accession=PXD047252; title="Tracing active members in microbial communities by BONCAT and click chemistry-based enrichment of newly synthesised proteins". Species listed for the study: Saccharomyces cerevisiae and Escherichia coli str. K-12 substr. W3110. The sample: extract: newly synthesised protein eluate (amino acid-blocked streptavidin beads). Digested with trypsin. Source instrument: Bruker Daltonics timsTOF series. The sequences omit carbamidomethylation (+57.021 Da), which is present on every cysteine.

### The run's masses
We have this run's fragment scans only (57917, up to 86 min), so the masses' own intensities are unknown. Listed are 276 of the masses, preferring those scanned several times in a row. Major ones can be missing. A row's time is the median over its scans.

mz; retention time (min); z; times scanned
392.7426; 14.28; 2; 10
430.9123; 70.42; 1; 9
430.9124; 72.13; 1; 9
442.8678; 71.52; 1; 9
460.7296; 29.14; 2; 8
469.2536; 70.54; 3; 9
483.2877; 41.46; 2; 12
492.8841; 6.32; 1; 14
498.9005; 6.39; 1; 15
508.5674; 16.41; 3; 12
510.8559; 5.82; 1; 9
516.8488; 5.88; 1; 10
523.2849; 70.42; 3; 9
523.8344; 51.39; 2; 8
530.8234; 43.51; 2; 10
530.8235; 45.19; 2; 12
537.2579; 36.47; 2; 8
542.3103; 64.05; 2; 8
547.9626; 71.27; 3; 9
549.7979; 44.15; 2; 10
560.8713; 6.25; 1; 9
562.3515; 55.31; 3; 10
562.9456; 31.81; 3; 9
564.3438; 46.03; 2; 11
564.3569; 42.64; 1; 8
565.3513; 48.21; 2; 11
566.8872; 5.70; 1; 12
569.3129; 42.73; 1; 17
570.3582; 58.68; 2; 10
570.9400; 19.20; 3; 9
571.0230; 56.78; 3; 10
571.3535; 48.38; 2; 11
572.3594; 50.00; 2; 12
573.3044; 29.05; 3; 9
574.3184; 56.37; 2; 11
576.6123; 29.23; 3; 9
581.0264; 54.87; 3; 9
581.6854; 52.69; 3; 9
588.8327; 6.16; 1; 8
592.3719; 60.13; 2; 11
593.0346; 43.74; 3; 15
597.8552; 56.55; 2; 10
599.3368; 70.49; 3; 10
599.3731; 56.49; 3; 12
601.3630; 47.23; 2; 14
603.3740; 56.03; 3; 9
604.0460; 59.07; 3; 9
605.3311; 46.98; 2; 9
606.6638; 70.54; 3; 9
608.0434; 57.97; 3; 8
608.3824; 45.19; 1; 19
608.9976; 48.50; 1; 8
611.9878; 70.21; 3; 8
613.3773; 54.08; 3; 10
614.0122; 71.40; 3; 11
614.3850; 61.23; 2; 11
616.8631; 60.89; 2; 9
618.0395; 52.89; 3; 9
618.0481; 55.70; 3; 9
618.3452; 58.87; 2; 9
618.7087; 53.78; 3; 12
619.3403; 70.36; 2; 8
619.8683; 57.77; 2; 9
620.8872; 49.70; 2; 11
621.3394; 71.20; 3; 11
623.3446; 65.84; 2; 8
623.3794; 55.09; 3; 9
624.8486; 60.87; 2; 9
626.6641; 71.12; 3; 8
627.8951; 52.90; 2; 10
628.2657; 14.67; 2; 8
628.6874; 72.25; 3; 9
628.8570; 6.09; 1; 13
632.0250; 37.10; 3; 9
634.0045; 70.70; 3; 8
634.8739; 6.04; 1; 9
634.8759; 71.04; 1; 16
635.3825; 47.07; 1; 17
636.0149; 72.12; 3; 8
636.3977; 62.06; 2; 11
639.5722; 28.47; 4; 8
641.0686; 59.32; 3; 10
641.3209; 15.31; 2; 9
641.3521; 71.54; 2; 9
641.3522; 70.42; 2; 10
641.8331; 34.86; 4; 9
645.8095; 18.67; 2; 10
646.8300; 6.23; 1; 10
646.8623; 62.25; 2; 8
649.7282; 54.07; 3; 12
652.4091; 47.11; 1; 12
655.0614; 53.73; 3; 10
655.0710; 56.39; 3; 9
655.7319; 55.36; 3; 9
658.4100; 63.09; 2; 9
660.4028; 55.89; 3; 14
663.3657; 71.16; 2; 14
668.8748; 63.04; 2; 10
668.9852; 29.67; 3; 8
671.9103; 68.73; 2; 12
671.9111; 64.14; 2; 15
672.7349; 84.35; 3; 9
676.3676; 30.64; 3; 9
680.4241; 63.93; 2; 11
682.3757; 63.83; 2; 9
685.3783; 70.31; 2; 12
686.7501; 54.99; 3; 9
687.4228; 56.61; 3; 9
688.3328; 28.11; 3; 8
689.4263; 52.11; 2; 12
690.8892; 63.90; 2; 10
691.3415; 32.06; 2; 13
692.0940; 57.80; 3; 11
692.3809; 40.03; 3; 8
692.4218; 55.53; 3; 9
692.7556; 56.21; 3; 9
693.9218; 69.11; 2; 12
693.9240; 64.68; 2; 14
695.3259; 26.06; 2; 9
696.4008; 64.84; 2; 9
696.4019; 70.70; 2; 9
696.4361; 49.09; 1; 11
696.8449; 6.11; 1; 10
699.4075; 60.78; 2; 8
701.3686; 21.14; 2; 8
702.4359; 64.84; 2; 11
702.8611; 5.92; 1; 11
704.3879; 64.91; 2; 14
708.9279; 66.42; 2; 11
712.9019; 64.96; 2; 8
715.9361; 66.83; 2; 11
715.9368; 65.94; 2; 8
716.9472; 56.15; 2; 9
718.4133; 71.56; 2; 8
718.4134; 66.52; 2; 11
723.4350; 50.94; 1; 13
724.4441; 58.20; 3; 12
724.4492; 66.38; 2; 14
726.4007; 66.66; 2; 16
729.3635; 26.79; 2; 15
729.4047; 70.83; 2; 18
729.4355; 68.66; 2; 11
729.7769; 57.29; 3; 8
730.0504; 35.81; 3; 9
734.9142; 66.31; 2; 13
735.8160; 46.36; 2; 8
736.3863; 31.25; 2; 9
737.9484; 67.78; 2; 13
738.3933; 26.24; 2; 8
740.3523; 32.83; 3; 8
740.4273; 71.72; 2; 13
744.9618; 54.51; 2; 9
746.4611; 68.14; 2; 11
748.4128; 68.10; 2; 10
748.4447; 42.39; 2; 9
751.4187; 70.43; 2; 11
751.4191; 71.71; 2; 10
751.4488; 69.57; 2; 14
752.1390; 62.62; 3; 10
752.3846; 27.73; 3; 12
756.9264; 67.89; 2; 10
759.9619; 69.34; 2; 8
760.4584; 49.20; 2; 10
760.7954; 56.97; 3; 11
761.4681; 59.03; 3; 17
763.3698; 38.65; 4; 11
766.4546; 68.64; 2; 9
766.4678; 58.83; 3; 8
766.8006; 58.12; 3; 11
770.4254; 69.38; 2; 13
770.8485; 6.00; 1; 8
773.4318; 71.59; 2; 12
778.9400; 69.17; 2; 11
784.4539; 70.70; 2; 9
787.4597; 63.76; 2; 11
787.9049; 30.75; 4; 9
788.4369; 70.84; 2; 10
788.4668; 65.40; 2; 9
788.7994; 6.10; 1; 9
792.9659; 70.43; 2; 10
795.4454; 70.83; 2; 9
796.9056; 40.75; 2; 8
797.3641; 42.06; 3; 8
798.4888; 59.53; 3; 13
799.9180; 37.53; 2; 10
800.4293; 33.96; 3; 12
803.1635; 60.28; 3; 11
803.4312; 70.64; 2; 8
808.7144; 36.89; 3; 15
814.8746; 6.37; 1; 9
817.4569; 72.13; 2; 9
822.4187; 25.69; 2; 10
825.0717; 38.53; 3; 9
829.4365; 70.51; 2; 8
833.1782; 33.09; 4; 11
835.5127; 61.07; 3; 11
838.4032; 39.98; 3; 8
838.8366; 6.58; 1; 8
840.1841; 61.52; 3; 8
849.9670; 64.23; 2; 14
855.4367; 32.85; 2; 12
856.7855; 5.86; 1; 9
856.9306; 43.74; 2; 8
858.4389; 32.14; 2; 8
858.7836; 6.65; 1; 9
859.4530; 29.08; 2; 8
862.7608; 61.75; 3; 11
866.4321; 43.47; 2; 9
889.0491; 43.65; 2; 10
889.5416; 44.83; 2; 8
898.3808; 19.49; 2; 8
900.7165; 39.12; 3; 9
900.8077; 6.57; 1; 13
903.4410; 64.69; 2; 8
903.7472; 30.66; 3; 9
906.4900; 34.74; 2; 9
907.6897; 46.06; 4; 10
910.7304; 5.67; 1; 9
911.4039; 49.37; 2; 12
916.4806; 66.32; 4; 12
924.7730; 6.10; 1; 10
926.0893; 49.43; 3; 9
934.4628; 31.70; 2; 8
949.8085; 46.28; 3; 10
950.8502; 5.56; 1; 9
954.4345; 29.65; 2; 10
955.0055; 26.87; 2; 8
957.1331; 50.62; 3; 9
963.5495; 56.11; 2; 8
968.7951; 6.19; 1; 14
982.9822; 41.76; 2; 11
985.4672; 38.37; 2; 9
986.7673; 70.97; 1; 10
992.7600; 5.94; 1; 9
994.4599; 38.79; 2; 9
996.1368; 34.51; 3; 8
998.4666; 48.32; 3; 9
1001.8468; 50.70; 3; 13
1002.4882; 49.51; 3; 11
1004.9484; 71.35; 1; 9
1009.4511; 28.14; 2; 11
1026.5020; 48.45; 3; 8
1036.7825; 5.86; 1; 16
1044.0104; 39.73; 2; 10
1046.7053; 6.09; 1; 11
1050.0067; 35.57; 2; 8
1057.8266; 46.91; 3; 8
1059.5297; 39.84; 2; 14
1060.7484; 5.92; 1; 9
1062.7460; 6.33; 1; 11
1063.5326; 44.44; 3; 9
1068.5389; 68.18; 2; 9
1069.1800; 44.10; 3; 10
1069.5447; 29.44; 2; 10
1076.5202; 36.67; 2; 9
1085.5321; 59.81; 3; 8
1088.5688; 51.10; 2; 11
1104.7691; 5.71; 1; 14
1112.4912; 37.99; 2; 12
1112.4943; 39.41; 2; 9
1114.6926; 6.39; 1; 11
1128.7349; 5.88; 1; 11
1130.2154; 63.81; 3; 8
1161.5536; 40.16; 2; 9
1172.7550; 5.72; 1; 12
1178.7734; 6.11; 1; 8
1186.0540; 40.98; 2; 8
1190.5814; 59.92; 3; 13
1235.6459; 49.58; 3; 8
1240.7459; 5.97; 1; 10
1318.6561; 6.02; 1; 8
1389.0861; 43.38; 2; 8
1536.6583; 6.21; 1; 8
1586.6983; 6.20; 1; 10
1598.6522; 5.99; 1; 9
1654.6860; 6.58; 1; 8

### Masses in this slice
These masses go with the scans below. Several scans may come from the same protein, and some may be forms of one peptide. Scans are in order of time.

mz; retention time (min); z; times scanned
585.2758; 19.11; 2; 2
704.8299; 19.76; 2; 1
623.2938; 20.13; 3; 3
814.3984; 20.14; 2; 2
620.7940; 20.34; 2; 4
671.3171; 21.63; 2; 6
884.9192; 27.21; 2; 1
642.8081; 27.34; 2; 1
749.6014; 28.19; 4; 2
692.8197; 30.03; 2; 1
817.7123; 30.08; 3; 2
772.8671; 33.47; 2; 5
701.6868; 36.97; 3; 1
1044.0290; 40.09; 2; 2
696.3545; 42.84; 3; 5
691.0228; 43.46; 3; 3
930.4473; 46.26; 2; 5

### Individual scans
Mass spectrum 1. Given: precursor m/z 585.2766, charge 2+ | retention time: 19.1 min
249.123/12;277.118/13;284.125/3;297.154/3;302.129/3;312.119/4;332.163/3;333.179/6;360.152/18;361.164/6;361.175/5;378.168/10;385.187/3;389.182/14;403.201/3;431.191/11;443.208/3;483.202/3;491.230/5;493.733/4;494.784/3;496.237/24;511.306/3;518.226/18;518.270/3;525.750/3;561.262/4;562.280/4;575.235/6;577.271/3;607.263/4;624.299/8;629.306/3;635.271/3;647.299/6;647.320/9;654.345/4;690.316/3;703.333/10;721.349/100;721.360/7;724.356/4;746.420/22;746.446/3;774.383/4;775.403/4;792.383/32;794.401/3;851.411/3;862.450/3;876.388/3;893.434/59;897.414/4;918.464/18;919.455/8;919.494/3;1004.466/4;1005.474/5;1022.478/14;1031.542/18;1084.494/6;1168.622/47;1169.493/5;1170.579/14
Marked peaks: 333.179 -> y(3) | 496.237 -> y(4) | 624.299 -> y(5) | 721.349 -> y(6) | 361.175 -> y(6)++ | 792.383 -> y(7) | 893.434 -> y(8) | 1022.478 -> y(9) | 277.118 -> b(2) | 378.168 -> b(3) | 607.263 -> y(5)-NH3 | 703.333 -> y(6)-H2O | 774.383 -> y(7)-H2O | 1004.466 -> y(9)-H2O | 360.152 -> b(3)-H2O | 431.191 -> b(4)-H2O | 249.123 -> a(2) | 297.154 -> internal APQ | 389.182 -> internal PQY | 518.226 -> internal PQYE | 1005.474 -> y(9)-H2O isotope
Possible identities:
- FETAPQYEGK | high, 99%
Source protein: Ketol-acid reductoisomerase (NADP(+)) (ilvC, P05793)

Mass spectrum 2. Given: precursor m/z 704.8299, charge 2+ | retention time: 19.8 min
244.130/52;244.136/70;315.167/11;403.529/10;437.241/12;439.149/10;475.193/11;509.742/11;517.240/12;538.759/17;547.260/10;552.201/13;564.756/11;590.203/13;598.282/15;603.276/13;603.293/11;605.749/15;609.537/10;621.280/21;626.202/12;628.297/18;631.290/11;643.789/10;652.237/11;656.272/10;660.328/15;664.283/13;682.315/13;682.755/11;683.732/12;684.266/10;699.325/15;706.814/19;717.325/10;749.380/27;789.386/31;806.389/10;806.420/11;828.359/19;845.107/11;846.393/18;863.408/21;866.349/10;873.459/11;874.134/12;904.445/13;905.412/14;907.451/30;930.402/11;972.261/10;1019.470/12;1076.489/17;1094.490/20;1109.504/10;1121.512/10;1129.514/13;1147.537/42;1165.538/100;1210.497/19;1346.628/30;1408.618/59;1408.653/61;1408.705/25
Marked peaks: 244.130 -> y(2) | 315.167 -> y(3) | 1094.490 -> b(10) | 1165.538 -> b(11) | 628.297 -> b(6)-H2O | 699.325 -> b(7)-H2O | 846.393 -> b(8)-H2O | 1076.489 -> b(10)-H2O | 538.759 -> b(10)-H2O++ | 1147.537 -> b(11)-H2O | 1408.653 -> precursor
Possible identities:
- EETGKTAFETAPQ | low, 50%
Source protein: Ketol-acid reductoisomerase (NADP(+)) (ilvC, P05793), if the peptide is right

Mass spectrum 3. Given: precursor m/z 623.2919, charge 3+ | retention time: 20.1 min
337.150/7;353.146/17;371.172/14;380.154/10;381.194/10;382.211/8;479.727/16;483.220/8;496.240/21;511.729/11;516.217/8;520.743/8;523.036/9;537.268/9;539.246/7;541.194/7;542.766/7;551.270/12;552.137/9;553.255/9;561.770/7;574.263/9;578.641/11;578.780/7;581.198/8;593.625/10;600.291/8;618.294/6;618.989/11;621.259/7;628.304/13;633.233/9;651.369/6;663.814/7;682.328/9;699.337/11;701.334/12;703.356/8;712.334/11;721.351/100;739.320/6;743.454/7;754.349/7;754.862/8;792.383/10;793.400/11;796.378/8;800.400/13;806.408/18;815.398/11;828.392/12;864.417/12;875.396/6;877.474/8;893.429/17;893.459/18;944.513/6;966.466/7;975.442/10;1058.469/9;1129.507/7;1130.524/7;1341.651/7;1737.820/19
Marked peaks: 496.240 -> y(4) | 721.351 -> y(6) | 792.383 -> y(7) | 893.429 -> y(8) | 754.862 -> y(14)++ | 537.268 -> y(15)+++ | 628.304 -> b(6) | 699.337 -> b(7) | 975.442 -> b(9) | 574.263 -> b(11)++ | 796.378 -> y(15)-H2O++ | 828.392 -> b(8)-H2O | 1058.469 -> b(10)-H2O | 1129.507 -> b(11)-H2O
Possible identities:
- EETGKT(-h2o)AFETAPQYEGK | very low, 15%
- EETGKTAFE(-h2o)TAPQYEGK | very low, 10%
- EET(-h2o)GKTAFETAPQYEGK | very low, 5%
Source protein: Ketol-acid reductoisomerase (NADP(+)) (ilvC, P05793), if the peptide is right

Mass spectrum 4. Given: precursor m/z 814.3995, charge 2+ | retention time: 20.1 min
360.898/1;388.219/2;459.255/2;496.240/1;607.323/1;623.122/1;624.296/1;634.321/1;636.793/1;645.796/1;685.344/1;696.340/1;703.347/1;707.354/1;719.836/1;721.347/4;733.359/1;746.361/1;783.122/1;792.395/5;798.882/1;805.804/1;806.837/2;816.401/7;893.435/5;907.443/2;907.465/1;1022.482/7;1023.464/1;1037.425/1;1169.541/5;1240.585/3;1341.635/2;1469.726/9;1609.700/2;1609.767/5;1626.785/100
Against scan 1, the neutral mass is about 458.25 Da heavier. Shared peaks include that scan's y(4), y(5), y(6), y(7), y(8) and y(9).
Marked peaks: 496.240 -> y(4) | 624.296 -> y(5) | 721.347 -> y(6) | 792.395 -> y(7) | 893.435 -> y(8) | 1022.482 -> y(9) | 1169.541 -> y(10) | 1240.585 -> y(11) | 1341.635 -> y(12) | 1469.726 -> y(13) | 388.219 -> b(4) | 459.255 -> b(5) | 907.443 -> b(9) | 703.347 -> y(6)-H2O
Possible identities:
- TGKTAFETAPQYEGK | high, 99%
Source protein: Ketol-acid reductoisomerase (NADP(+)) (ilvC, P05793)

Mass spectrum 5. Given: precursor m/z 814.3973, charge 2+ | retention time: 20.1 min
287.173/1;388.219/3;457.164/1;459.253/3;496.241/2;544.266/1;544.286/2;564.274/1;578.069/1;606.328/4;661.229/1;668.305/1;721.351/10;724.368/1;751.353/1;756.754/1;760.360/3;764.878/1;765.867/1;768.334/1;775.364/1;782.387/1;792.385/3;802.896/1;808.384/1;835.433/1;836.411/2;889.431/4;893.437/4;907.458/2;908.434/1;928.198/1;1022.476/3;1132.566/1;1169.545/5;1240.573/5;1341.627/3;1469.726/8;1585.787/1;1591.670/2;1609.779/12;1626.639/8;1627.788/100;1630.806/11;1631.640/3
The same precursor as scan 4 and at about the same time. Shared peaks include that scan's y(6), y(7), y(8), y(9), y(10), y(11), y(12) and y(13).
Marked peaks: 496.241 -> y(4) | 721.351 -> y(6) | 792.385 -> y(7) | 893.437 -> y(8) | 1022.476 -> y(9) | 1169.545 -> y(10) | 1240.573 -> y(11) | 1341.627 -> y(12) | 1469.726 -> y(13) | 287.173 -> b(3) | 388.219 -> b(4) | 459.253 -> b(5) | 606.328 -> b(6) | 836.411 -> b(8) | 907.458 -> b(9) | 1132.566 -> b(11) | 775.364 -> y(7)-NH3 | 889.431 -> b(9)-H2O | 1627.788 -> precursor
Possible identities:
- TGKTAFETAPQYEGK | high, 99%
Source protein: Ketol-acid reductoisomerase (NADP(+)) (ilvC, P05793)

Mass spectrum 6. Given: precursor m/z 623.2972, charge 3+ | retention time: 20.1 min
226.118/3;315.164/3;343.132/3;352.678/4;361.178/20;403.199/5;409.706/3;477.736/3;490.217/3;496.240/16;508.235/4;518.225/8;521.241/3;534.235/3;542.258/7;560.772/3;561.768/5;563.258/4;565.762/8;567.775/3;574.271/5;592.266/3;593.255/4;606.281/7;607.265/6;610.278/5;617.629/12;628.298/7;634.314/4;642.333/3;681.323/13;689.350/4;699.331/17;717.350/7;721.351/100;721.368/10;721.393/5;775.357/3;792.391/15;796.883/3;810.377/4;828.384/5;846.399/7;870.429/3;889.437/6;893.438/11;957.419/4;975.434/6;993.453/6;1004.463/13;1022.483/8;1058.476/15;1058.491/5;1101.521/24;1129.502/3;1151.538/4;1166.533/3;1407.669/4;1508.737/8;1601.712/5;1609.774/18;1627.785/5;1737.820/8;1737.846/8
Compared with scan 4, this peptide measures about 240.09 Da heavier. Shared peaks include that scan's y(4), y(6), y(7), y(8) and y(9). Moved by the same mass: that scan's b(4) to 628.298 (b(6) here), b(5) to 699.331 (b(7) here).
Marked peaks: 496.240 -> y(4) | 721.351 -> y(6) | 361.178 -> y(6)++ | 792.391 -> y(7) | 893.438 -> y(8) | 1022.483 -> y(9) | 1508.737 -> y(14) | 1609.774 -> y(15) | 628.298 -> b(6) | 699.331 -> b(7) | 846.399 -> b(8) | 975.434 -> b(9) | 574.271 -> b(11)++ | 315.164 -> y(3)-H2O | 606.281 -> y(5)-H2O | 607.265 -> y(5)-NH3 | 775.357 -> y(7)-NH3 | 1004.463 -> y(9)-H2O | 1151.538 -> y(10)-H2O | 717.350 -> y(13)-H2O++ | 796.883 -> y(15)-NH3++ | 610.278 -> b(6)-H2O | 681.323 -> b(7)-H2O | 828.384 -> b(8)-H2O | 957.419 -> b(9)-H2O | 1058.476 -> b(10)-H2O | 1129.502 -> b(11)-H2O | 565.762 -> b(11)-NH3++ | 617.629 -> precursor-NH3+++ | 226.118 -> internal PQ | 518.225 -> internal PQYE
Possible identities:
- EETGKT(-h2o)AFETAPQYEGK | low, 55%
- EET(-h2o)GKTAFETAPQYEGK | very low, 15%
- E(-h2o)ETGKTAFETAPQYEGK | very low, 10%
- EE(-h2o)TGKTAFETAPQYEGK | very low, 10%
Source protein: Ketol-acid reductoisomerase (NADP(+)) (ilvC, P05793)

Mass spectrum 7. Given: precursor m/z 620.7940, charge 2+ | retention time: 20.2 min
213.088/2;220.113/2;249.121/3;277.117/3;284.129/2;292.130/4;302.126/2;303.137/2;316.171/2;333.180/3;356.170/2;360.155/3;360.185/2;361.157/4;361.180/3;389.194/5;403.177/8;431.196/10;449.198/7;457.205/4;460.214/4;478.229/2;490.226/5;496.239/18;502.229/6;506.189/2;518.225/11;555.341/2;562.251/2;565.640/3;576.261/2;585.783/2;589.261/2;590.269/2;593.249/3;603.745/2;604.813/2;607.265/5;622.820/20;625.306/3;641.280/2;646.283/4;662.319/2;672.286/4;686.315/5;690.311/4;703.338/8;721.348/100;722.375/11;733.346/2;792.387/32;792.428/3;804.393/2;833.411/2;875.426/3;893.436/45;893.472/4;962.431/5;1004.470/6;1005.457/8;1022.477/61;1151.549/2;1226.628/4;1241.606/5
Against scan 1, the neutral mass is about 71.03 Da heavier. Shared peaks include scan 1's y(3), y(4), y(6), y(6)++, y(7), y(8) and y(9). Moved by the same mass: scan 1's b(3) to 449.198 (b(4) here).
Marked peaks: 333.180 -> y(3) | 496.239 -> y(4) | 721.348 -> y(6) | 361.180 -> y(6)++ | 792.387 -> y(7) | 893.436 -> y(8) | 1022.477 -> y(9) | 449.198 -> b(4) | 478.229 -> y(4)-H2O | 607.265 -> y(5)-NH3 | 703.338 -> y(6)-H2O | 875.426 -> y(8)-H2O | 1004.470 -> y(9)-H2O | 1005.457 -> y(9)-NH3 | 1151.549 -> y(10)-H2O | 431.196 -> b(4)-H2O | 502.229 -> b(5)-H2O | 249.121 -> internal FE-CO | 277.117 -> internal FE | 292.130 -> internal QY | 460.214 -> internal APQY | 518.225 -> internal PQYE
Possible identities:
- AFETAPQYEGK | high, 99%
Source protein: Ketol-acid reductoisomerase (NADP(+)) (ilvC, P05793)

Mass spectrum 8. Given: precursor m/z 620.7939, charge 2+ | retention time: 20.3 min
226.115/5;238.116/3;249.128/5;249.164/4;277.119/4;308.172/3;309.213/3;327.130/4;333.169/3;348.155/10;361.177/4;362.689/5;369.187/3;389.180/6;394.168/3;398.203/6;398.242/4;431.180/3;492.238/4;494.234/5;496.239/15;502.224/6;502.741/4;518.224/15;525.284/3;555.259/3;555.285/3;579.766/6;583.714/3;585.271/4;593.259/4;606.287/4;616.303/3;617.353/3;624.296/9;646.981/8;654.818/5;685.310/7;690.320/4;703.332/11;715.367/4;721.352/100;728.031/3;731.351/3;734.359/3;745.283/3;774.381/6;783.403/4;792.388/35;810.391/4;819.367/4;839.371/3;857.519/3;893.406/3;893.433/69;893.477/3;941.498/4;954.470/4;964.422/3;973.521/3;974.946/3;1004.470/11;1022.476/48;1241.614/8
The same precursor as scan 7 and at about the same time. Recurring here: scan 7's y(4), y(6), y(6)++, y(7), y(8) and y(9).
Marked peaks: 496.239 -> y(4) | 624.296 -> y(5) | 721.352 -> y(6) | 361.177 -> y(6)++ | 792.388 -> y(7) | 893.433 -> y(8) | 1022.476 -> y(9) | 585.271 -> y(10)++ | 348.155 -> b(3) | 606.287 -> y(5)-H2O | 703.332 -> y(6)-H2O | 774.381 -> y(7)-H2O | 1004.470 -> y(9)-H2O | 502.741 -> y(9)-H2O++ | 502.224 -> b(5)-H2O | 277.119 -> internal FE | 389.180 -> internal PQY | 398.203 -> internal TAPQ | 518.224 -> internal PQYE
Possible identities:
- AFETAPQYEGK | high, 99%
Source protein: Ketol-acid reductoisomerase (NADP(+)) (ilvC, P05793)

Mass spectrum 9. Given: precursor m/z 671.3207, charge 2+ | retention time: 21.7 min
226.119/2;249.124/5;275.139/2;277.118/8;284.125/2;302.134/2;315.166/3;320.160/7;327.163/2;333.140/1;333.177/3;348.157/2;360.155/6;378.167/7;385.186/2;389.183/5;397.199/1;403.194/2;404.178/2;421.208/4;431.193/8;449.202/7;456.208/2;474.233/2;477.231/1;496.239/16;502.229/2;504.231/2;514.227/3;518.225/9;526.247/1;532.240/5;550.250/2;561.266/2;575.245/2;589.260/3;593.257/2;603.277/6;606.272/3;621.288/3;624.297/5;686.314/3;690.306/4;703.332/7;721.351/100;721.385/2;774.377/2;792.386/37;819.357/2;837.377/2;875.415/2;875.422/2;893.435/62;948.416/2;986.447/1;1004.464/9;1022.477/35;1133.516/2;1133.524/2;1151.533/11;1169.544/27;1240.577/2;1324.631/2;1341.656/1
Compared with scan 7, the neutral mass is about 101.05 Da heavier. Recurring here: that scan's y(3), y(4), y(6), y(7), y(8) and y(9). Moved by the same mass: scan 7's b(4) to 550.250 (b(5) here).
Marked peaks: 333.177 -> y(3) | 496.239 -> y(4) | 624.297 -> y(5) | 721.351 -> y(6) | 792.386 -> y(7) | 893.435 -> y(8) | 1022.477 -> y(9) | 1169.544 -> y(10) | 1240.577 -> y(11) | 320.160 -> b(3) | 449.202 -> b(4) | 550.250 -> b(5) | 621.288 -> b(6) | 315.166 -> y(3)-H2O | 774.377 -> y(7)-H2O | 875.422 -> y(8)-H2O | 1004.464 -> y(9)-H2O | 1151.533 -> y(10)-H2O | 431.193 -> b(4)-H2O | 532.240 -> b(5)-H2O | 603.277 -> b(6)-H2O | 421.208 -> a(4) | 226.119 -> internal PQ | 249.124 -> internal FE-CO | 277.118 -> internal FE | 284.125 -> internal ETA-H2O | 302.134 -> internal ETA | 348.157 -> internal AFE | 360.155 -> internal FET-H2O | 378.167 -> internal FET | 389.183 -> internal PQY | 518.225 -> internal PQYE | 575.245 -> internal PQYEG
Possible identities:
- TAFETAPQYEGK | high, 99%
Source protein: Ketol-acid reductoisomerase (NADP(+)) (ilvC, P05793)

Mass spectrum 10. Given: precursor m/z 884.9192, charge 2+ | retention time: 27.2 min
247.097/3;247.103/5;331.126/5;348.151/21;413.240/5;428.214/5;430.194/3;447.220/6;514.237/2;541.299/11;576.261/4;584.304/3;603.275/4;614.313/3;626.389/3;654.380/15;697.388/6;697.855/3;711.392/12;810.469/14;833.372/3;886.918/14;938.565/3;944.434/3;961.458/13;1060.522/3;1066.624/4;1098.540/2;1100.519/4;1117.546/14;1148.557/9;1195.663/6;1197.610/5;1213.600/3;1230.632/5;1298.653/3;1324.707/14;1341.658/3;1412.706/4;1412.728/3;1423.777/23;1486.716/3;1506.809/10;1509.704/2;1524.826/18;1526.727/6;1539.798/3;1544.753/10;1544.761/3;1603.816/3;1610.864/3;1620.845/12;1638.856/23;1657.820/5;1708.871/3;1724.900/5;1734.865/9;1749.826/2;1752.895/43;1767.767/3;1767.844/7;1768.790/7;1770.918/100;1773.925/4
Marked peaks: 1148.557 -> y(10) | 428.214 -> y(4)-H2O | 614.313 -> y(6)-NH3 | 603.275 -> b(6)-H2O
Possible identities:
- TAFETAPQYEGKIGEQ | low, 60%
Source protein: Ketol-acid reductoisomerase (NADP(+)) (ilvC, P05793), if the peptide is right

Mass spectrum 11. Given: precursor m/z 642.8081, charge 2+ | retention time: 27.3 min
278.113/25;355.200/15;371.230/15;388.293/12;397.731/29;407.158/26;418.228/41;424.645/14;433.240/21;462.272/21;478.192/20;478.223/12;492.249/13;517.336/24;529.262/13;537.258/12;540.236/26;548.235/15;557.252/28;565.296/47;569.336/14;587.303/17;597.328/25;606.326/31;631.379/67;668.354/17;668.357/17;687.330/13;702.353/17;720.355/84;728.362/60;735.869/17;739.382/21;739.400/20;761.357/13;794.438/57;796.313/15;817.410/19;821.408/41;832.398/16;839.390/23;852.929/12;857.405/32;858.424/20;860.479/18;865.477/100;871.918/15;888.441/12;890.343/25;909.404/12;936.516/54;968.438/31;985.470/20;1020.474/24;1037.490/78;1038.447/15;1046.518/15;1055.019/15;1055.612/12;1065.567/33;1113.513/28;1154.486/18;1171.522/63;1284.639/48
Marked peaks: 418.228 -> y(4) | 565.296 -> y(5) | 728.362 -> y(6) | 857.405 -> y(7) | 985.470 -> y(8) | 1171.522 -> y(10) | 557.252 -> b(5) | 839.390 -> y(7)-H2O | 968.438 -> y(8)-NH3 | 1154.486 -> y(10)-NH3 | 540.236 -> b(5)-NH3 | 529.262 -> a(5)
Possible identities:
- IGEQEYFDKGV | high, 99%
Source protein: Ketol-acid reductoisomerase (NADP(+)) (ilvC, P05793)

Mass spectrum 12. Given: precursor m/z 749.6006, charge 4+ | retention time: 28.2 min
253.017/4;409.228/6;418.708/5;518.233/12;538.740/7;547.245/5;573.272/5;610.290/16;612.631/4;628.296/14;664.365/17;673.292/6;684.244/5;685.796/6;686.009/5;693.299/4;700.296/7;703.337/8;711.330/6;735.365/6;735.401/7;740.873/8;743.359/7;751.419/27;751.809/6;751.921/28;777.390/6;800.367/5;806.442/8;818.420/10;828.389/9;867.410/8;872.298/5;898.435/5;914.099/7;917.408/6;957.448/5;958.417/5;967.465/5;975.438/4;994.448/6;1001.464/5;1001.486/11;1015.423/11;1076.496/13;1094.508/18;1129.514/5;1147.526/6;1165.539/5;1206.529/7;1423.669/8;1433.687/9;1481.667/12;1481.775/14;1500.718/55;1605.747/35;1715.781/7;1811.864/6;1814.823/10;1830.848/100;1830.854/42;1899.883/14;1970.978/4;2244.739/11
Marked peaks: 958.417 -> y(7) | 1015.423 -> y(8) | 1605.747 -> y(13) | 867.410 -> y(14)++ | 1830.854 -> y(15) | 711.330 -> y(18)+++ | 1433.687 -> y(25)++ | 1094.508 -> b(10) | 1165.539 -> b(11) | 1715.781 -> y(14)-H2O | 628.296 -> b(6)-H2O | 975.438 -> b(9)-H2O | 1076.496 -> b(10)-H2O | 538.740 -> b(10)-H2O++ | 1147.526 -> b(11)-H2O
Possible identities:
- EETGKTAFETAPQYEGKIGEQEYFDK | fairly high, 90%
Source protein: Ketol-acid reductoisomerase (NADP(+)) (ilvC, P05793)

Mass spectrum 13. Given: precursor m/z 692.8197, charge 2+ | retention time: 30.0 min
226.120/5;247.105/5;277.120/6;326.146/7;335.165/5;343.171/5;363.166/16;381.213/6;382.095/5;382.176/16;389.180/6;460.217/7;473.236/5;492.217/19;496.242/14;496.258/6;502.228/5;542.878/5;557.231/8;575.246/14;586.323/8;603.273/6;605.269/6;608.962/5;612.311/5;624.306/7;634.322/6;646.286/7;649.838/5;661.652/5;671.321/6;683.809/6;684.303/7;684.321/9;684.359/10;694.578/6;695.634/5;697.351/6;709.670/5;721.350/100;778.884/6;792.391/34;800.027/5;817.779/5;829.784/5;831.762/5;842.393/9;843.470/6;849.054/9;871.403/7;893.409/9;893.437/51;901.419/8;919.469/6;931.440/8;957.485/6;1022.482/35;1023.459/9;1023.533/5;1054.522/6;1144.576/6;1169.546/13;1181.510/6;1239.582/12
Against scan 9, this peptide measures about 43.00 Da heavier. Shared peaks include that scan's y(4), y(5), y(6), y(7), y(8), y(9) and y(10). Shifted by that mass: scan 9's b(3) to 363.166.
Marked peaks: 496.242 -> y(4) | 624.306 -> y(5) | 721.350 -> y(6) | 792.391 -> y(7) | 893.437 -> y(8) | 1022.482 -> y(9) | 1169.546 -> y(10) | 363.166 -> b(3) | 492.217 -> b(4) | 1181.510 -> b(10) | 575.246 -> b(5)-H2O | 646.286 -> b(6)-H2O | 871.403 -> b(8)-H2O | 684.303 -> precursor-NH3++ | 226.120 -> internal PQ | 277.120 -> internal FE | 389.180 -> internal PQY | 460.217 -> internal APQY
Possible identities:
- (carb)-TAFETAPQYEGK | fairly high, 85%
Source protein: Ketol-acid reductoisomerase (NADP(+)) (ilvC, P05793)

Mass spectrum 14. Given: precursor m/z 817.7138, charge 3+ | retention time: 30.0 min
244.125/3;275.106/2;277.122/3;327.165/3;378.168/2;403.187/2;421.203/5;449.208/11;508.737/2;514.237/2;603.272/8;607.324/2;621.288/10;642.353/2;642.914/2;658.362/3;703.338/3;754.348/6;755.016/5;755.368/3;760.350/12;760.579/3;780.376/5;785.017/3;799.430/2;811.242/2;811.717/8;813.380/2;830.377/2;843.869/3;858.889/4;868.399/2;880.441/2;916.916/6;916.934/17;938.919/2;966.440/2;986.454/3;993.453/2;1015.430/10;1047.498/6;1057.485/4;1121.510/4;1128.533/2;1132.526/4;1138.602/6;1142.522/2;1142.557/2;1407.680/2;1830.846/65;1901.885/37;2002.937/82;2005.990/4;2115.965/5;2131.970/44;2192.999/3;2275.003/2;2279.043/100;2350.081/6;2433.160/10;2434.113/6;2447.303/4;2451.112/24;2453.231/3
Relative to scan 12, the neutral mass is about 544.25 Da lighter. Recurring here: that scan's y(8) and y(15). Shifted by that mass: scan 12's b(11) to 621.288 (b(6) here).
Marked peaks: 1015.430 -> y(8) | 1128.533 -> y(9) | 1830.846 -> y(15) | 1901.885 -> y(16) | 2002.937 -> y(17) | 2131.970 -> y(18) | 2279.043 -> y(19) | 760.350 -> y(19)+++ | 2350.081 -> y(20) | 449.208 -> b(4) | 621.288 -> b(6) | 244.125 -> y(2)-H2O | 858.889 -> y(14)-NH3++ | 993.453 -> y(17)-NH3++ | 1057.485 -> y(18)-H2O++ | 603.272 -> b(6)-H2O | 421.203 -> a(4) | 811.717 -> precursor-H2O+++ | 703.338 -> internal PQYEGK
Possible identities:
- TAFETAPQYEGKIGEQEYFDK | fairly high, 90%
Source protein: Ketol-acid reductoisomerase (NADP(+)) (ilvC, P05793)

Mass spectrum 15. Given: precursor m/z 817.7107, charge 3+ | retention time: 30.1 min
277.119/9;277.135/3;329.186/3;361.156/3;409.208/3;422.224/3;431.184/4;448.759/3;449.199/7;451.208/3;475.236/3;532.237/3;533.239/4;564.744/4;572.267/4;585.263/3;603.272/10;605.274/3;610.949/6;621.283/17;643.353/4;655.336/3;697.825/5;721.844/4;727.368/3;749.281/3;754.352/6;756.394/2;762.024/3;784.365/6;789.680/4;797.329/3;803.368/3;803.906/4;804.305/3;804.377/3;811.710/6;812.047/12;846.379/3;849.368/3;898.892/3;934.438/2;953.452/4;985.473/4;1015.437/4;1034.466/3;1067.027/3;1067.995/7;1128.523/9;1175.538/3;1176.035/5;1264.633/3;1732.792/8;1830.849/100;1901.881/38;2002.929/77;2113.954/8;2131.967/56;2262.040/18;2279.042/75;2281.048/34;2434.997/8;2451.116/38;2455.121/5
The same precursor as scan 14 and at about the same time. The peaks in common include that scan's b(6), y(8), y(9), y(15), y(16), y(17), y(18) and y(19).
Marked peaks: 409.208 -> y(3) | 572.267 -> y(4) | 1015.437 -> y(8) | 1128.523 -> y(9) | 721.844 -> y(12)++ | 803.368 -> y(13)++ | 1830.849 -> y(15) | 1901.881 -> y(16) | 2002.929 -> y(17) | 2131.967 -> y(18) | 2279.042 -> y(19) | 1175.538 -> y(20)++ | 449.199 -> b(4) | 621.283 -> b(6) | 846.379 -> b(8) | 2113.954 -> y(18)-H2O | 2262.040 -> y(19)-NH3 | 431.184 -> b(4)-H2O | 532.237 -> b(5)-H2O | 603.272 -> b(6)-H2O | 1732.792 -> b(16)-H2O | 811.710 -> precursor-H2O+++ | 812.047 -> precursor-NH3+++ | 2451.116 -> precursor | 277.119 -> internal FE | 1176.035 -> y(20)++ isotope
Possible identities:
- TAFETAPQYEGKIGEQEYFDK | high, 99%
Source protein: Ketol-acid reductoisomerase (NADP(+)) (ilvC, P05793)

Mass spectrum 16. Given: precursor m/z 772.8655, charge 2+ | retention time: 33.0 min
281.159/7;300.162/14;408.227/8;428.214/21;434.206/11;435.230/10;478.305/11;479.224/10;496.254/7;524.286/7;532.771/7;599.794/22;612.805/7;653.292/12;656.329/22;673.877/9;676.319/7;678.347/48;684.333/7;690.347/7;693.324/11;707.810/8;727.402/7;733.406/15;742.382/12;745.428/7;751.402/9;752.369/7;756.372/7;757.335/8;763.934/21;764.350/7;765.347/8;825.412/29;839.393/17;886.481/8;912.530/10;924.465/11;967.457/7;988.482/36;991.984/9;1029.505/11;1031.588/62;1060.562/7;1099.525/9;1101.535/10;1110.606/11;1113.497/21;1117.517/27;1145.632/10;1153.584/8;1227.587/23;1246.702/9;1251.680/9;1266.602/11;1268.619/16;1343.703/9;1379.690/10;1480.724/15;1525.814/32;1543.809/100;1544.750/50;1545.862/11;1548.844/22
Against scan 11, this peptide measures about 260.11 Da heavier. Shifted by that mass: that scan's y(4) to 678.347 (y(6) here), y(5) to 825.412 (y(7) here), y(6) to 988.482 (y(8) here), y(7) to 1117.517 (y(9) here).
Marked peaks: 435.230 -> y(4) | 678.347 -> y(6) | 825.412 -> y(7) | 988.482 -> y(8) | 1117.517 -> y(9) | 428.214 -> b(4) | 1266.602 -> b(11) | 1379.690 -> b(12) | 690.347 -> b(12)++ | 1099.525 -> y(9)-H2O | 1227.587 -> y(10)-H2O | 707.810 -> y(12)-NH3++ | 764.350 -> precursor-NH3++
Possible identities:
- IGEQEYFDKGVLM(ox) | high, 99%
Source protein: Ketol-acid reductoisomerase (NADP(+)) (ilvC, P05793)

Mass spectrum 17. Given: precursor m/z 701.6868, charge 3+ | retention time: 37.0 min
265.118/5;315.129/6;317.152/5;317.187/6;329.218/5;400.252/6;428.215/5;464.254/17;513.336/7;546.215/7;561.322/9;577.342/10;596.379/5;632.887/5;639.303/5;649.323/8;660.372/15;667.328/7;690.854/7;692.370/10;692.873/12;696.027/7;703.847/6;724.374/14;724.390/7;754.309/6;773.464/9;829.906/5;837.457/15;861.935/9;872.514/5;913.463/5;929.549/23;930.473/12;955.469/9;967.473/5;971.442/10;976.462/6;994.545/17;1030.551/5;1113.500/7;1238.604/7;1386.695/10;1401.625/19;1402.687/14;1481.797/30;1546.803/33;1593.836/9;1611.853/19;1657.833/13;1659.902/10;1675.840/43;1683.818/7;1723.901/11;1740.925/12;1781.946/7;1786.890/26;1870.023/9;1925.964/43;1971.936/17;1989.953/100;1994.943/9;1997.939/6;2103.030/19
Compared with scan 16, the neutral mass is about 558.32 Da heavier. The peaks in common include scan 16's b(4). Moved by the same mass: that scan's y(8) to 1546.803 (y(13) here), y(9) to 1675.840 (y(14) here).
Marked peaks: 464.254 -> y(4) | 577.342 -> y(5) | 724.374 -> y(6) | 837.457 -> y(7) | 561.322 -> y(10)++ | 692.370 -> y(12)++ | 1546.803 -> y(13) | 1675.840 -> y(14) | 1989.953 -> y(17) | 428.215 -> b(4) | 329.218 -> y(3)-CH4SO | 513.336 -> y(5)-CH4SO | 660.372 -> y(6)-CH4SO | 773.464 -> y(7)-CH4SO | 929.549 -> y(9)-CH4SO | 1611.853 -> y(14)-CH4SO | 1657.833 -> y(14)-H2O | 829.906 -> y(14)-NH3++ | 1786.890 -> y(15)-NH3 | 1925.964 -> y(17)-CH4SO | 1971.936 -> y(17)-H2O | 315.129 -> internal GEQ | 692.873 -> y(12)++ isotope
Possible identities:
- IGEQEYFDKGVLM(ox)IAM(ox)VK | high, 99%
Source protein: Ketol-acid reductoisomerase (NADP(+)) (ilvC, P05793)

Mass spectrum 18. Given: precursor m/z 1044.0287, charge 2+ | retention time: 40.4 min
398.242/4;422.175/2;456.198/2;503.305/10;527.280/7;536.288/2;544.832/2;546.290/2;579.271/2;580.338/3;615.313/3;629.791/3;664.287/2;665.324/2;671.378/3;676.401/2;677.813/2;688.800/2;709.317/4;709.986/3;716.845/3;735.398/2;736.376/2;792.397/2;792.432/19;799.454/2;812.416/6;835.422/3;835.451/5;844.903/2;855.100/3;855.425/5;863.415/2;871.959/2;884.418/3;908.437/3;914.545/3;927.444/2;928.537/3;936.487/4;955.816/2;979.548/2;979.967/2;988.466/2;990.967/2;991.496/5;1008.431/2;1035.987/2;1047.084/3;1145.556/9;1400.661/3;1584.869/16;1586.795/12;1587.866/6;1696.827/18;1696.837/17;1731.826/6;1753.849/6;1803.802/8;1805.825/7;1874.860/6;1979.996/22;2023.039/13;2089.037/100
Marked peaks: nothing assigned
Possible identities:
- IGEQEYFDKGVLM(ox)IAMVK | very low, 30%
- IGEQEYFDKGVLMIAM(ox)VK | very low, 30%
Source protein: Ketol-acid reductoisomerase (NADP(+)) (ilvC, P05793), if the peptide is right

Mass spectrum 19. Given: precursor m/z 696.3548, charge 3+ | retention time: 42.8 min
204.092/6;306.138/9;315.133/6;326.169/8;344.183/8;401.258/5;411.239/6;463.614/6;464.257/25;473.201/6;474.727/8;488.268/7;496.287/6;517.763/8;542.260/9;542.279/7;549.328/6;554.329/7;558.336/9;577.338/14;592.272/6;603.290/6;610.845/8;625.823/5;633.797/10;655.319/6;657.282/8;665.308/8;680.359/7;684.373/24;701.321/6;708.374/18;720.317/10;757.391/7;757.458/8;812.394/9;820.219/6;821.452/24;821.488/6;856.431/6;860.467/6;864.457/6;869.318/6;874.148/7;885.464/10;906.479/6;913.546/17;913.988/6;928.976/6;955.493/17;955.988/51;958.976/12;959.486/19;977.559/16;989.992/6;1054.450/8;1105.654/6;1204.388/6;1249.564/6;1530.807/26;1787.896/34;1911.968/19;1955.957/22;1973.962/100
Compared with scan 17, this peptide measures about 16.00 Da lighter. Shared peaks include that scan's y(4) and y(5). Shifted by that mass, divided by the ion's charge: that scan's y(6) to 708.374, y(7) to 821.452, y(12)++ to 684.373, y(13) to 1530.807, y(17) to 1973.962.
Marked peaks: 464.257 -> y(4) | 577.338 -> y(5) | 708.374 -> y(6) | 821.452 -> y(7) | 411.239 -> y(7)++ | 977.559 -> y(9) | 1105.654 -> y(10) | 610.845 -> y(11)++ | 684.373 -> y(12)++ | 1530.807 -> y(13) | 1787.896 -> y(15) | 958.976 -> y(16)++ | 1973.962 -> y(17) | 720.317 -> b(6) | 633.797 -> b(11)++ | 812.394 -> b(14)++ | 757.458 -> y(7)-CH4SO | 913.546 -> y(9)-CH4SO | 757.391 -> y(13)-NH3++ | 885.464 -> y(15)-H2O++ | 1955.957 -> y(17)-H2O | 1249.564 -> b(11)-NH3 | 959.486 -> y(16)++ isotope
Possible identities:
- IGEQEYFDKGVLMIAM(ox)VK | high, 99%
Source protein: Ketol-acid reductoisomerase (NADP(+)) (ilvC, P05793)

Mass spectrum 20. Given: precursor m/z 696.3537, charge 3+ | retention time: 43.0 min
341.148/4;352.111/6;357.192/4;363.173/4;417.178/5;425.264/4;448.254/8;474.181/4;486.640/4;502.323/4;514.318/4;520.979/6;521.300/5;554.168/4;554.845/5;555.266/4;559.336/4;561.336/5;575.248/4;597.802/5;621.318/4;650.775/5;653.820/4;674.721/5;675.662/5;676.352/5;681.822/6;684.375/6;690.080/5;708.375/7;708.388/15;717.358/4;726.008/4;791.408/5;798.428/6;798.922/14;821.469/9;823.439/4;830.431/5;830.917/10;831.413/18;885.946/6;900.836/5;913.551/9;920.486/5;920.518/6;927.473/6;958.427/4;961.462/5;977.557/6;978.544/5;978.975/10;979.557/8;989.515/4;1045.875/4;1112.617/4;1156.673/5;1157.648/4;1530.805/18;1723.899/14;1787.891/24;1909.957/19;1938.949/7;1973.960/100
The same precursor as scan 19 and at about the same time. A modification may sit on another residue here, which would move the fragments between the two sites. Shared peaks include that scan's y(6), y(7), y(9), y(12)++, y(13), y(15) and y(17).
Marked peaks: 448.254 -> y(4) | 561.336 -> y(5) | 708.375 -> y(6) | 821.469 -> y(7) | 920.518 -> y(8) | 977.557 -> y(9) | 684.375 -> y(12)++ | 1530.805 -> y(13) | 830.431 -> y(14)++ | 1787.891 -> y(15) | 1973.960 -> y(17) | 913.551 -> y(9)-CH4SO | 1156.673 -> y(11)-CH4SO | 798.428 -> y(14)-CH4SO++ | 1723.899 -> y(15)-CH4SO | 885.946 -> y(15)-NH3++ | 1909.957 -> y(17)-CH4SO | 978.975 -> y(17)-NH3++ | 681.822 -> b(12)-NH3++
Possible identities:
- IGEQEYFDKGVLM(ox)IAMVK | high, 98%
Source protein: Ketol-acid reductoisomerase (NADP(+)) (ilvC, P05793)

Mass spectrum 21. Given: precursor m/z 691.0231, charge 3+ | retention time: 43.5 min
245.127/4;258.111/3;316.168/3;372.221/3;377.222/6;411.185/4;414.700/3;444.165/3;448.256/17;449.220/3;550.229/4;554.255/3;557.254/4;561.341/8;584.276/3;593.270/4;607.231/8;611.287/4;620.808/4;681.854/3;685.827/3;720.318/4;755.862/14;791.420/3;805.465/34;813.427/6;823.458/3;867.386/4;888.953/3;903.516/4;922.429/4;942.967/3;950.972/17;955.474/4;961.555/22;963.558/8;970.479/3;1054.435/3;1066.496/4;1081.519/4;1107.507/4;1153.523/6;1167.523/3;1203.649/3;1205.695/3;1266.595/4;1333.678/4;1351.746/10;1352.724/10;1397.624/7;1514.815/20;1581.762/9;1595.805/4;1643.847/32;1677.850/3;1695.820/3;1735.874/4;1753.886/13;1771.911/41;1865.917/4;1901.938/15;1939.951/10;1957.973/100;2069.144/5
Relative to scan 20, this peptide measures about 15.99 Da lighter. Recurring here: that scan's y(4) and y(5). Shifted by that mass: that scan's y(7) to 805.465, y(9) to 961.555, y(13) to 1514.815, y(15) to 1771.911, y(17) to 1957.973.
Marked peaks: 377.222 -> y(3) | 448.256 -> y(4) | 561.341 -> y(5) | 805.465 -> y(7) | 961.555 -> y(9) | 1351.746 -> y(12) | 1514.815 -> y(13) | 1643.847 -> y(14) | 1771.911 -> y(15) | 950.972 -> y(16)++ | 1957.973 -> y(17) | 557.254 -> b(5) | 720.318 -> b(6) | 867.386 -> b(7) | 1167.523 -> b(10) | 1266.595 -> b(11) | 755.862 -> b(13)++ | 813.427 -> y(14)-H2O++ | 1753.886 -> y(15)-H2O | 1939.951 -> y(17)-H2O | 970.479 -> y(17)-H2O++ | 411.185 -> b(4)-NH3 | 316.168 -> internal MIA
Possible identities:
- IGEQEYFDKGVLMIAMVK | high, 99%
Source protein: Ketol-acid reductoisomerase (NADP(+)) (ilvC, P05793)

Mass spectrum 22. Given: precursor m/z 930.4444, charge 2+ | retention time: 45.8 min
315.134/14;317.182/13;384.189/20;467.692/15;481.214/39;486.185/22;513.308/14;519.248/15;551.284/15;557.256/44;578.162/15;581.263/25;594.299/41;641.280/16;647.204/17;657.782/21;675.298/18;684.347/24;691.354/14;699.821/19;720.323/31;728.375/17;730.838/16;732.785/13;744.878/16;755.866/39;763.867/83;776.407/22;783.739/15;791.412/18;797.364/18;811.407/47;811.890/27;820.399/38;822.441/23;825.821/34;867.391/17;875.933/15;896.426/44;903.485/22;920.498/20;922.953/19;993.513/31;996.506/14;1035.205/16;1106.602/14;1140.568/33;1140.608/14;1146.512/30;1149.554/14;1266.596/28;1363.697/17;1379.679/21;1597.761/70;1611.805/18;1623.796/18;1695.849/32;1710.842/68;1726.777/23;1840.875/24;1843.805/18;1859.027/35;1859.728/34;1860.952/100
Against scan 16, the neutral mass is about 315.16 Da heavier. Shared peaks include scan 16's b(11) and b(12). Shifted by that mass: that scan's y(6) to 993.513 (y(9) here), y(7) to 1140.568 (y(10) here).
Marked peaks: 481.214 -> y(4) | 594.299 -> y(5) | 993.513 -> y(9) | 1140.568 -> y(10) | 557.256 -> b(5) | 720.323 -> b(6) | 867.391 -> b(7) | 1266.596 -> b(11) | 1379.679 -> b(12) | 763.867 -> b(13)++ | 820.399 -> b(14)++ | 1710.842 -> b(15) | 811.407 -> b(14)-H2O++ | 811.890 -> b(14)-NH3++
Possible identities:
- IGEQEYFDKGVLM(ox)IAM | high, 98%
Source protein: Ketol-acid reductoisomerase (NADP(+)) (ilvC, P05793)

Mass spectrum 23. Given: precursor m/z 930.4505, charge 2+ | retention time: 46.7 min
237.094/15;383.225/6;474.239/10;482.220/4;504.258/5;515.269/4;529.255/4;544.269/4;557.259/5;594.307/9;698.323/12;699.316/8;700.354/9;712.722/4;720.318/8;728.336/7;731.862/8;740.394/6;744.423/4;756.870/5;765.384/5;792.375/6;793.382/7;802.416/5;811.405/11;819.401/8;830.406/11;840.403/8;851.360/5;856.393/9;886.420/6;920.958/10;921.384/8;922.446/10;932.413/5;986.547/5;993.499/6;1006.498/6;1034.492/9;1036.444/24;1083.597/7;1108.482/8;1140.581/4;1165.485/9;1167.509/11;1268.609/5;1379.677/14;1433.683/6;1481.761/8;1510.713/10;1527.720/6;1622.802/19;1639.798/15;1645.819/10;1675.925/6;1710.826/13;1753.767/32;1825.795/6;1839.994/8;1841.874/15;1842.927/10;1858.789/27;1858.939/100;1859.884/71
Marked peaks: 594.307 -> y(5) | 993.499 -> y(9) | 1140.581 -> y(10) | 557.259 -> b(5) | 720.318 -> b(6) | 1167.509 -> b(10) | 1379.677 -> b(12) | 1639.798 -> b(14) | 1710.826 -> b(15) | 1622.802 -> b(14)-NH3 | 811.405 -> b(14)-H2O++ | 1859.884 -> precursor
Possible identities:
- IGEQEYFDKGVLM(ox)IAM | low, 45%
- IGEQEYFDKGVLMIAM(ox) | very low, 30%
Source protein: Ketol-acid reductoisomerase (NADP(+)) (ilvC, P05793), if the peptide is right

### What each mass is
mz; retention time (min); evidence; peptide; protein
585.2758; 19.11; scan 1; FETAPQYEGK; ilvC
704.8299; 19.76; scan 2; EETGKTAFETAPQ (only a guess); ilvC, if the peptide is right
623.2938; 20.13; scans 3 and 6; EETGKT(-h2o)AFETAPQYEGK (site uncertain); ilvC
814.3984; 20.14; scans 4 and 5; TGKTAFETAPQYEGK; ilvC
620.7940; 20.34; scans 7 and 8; AFETAPQYEGK; ilvC
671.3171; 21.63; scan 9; TAFETAPQYEGK; ilvC
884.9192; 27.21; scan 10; TAFETAPQYEGKIGEQ (uncertain); ilvC, if the peptide is right
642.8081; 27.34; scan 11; IGEQEYFDKGV; ilvC
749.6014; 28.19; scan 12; EETGKTAFETAPQYEGKIGEQEYFDK; ilvC
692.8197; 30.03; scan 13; (carb)-TAFETAPQYEGK; ilvC
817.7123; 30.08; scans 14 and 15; TAFETAPQYEGKIGEQEYFDK; ilvC
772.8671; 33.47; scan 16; IGEQEYFDKGVLM(ox); ilvC
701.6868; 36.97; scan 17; IGEQEYFDKGVLM(ox)IAM(ox)VK; ilvC
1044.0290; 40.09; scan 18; IGEQEYFDKGVLM(ox)IAMVK (only a guess); ilvC, if the peptide is right
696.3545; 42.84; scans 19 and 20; IGEQEYFDKGVLMIAM(ox)VK; ilvC
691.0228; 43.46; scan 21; IGEQEYFDKGVLMIAMVK; ilvC
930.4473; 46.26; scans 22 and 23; IGEQEYFDKGVLM(ox)IAM; ilvC

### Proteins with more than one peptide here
- Scans 1, 4, 5, 6, 7, 8, 9, 11, 12, 13, 14, 15, 16, 17, 19, 20, 21 and 22: 11 peptides of Ketol-acid reductoisomerase (NADP(+)) (ilvC, P05793). These scans cover residues 332-366 of its 491 residues. Scans 2, 3, 10, 18 and 23 may belong here too.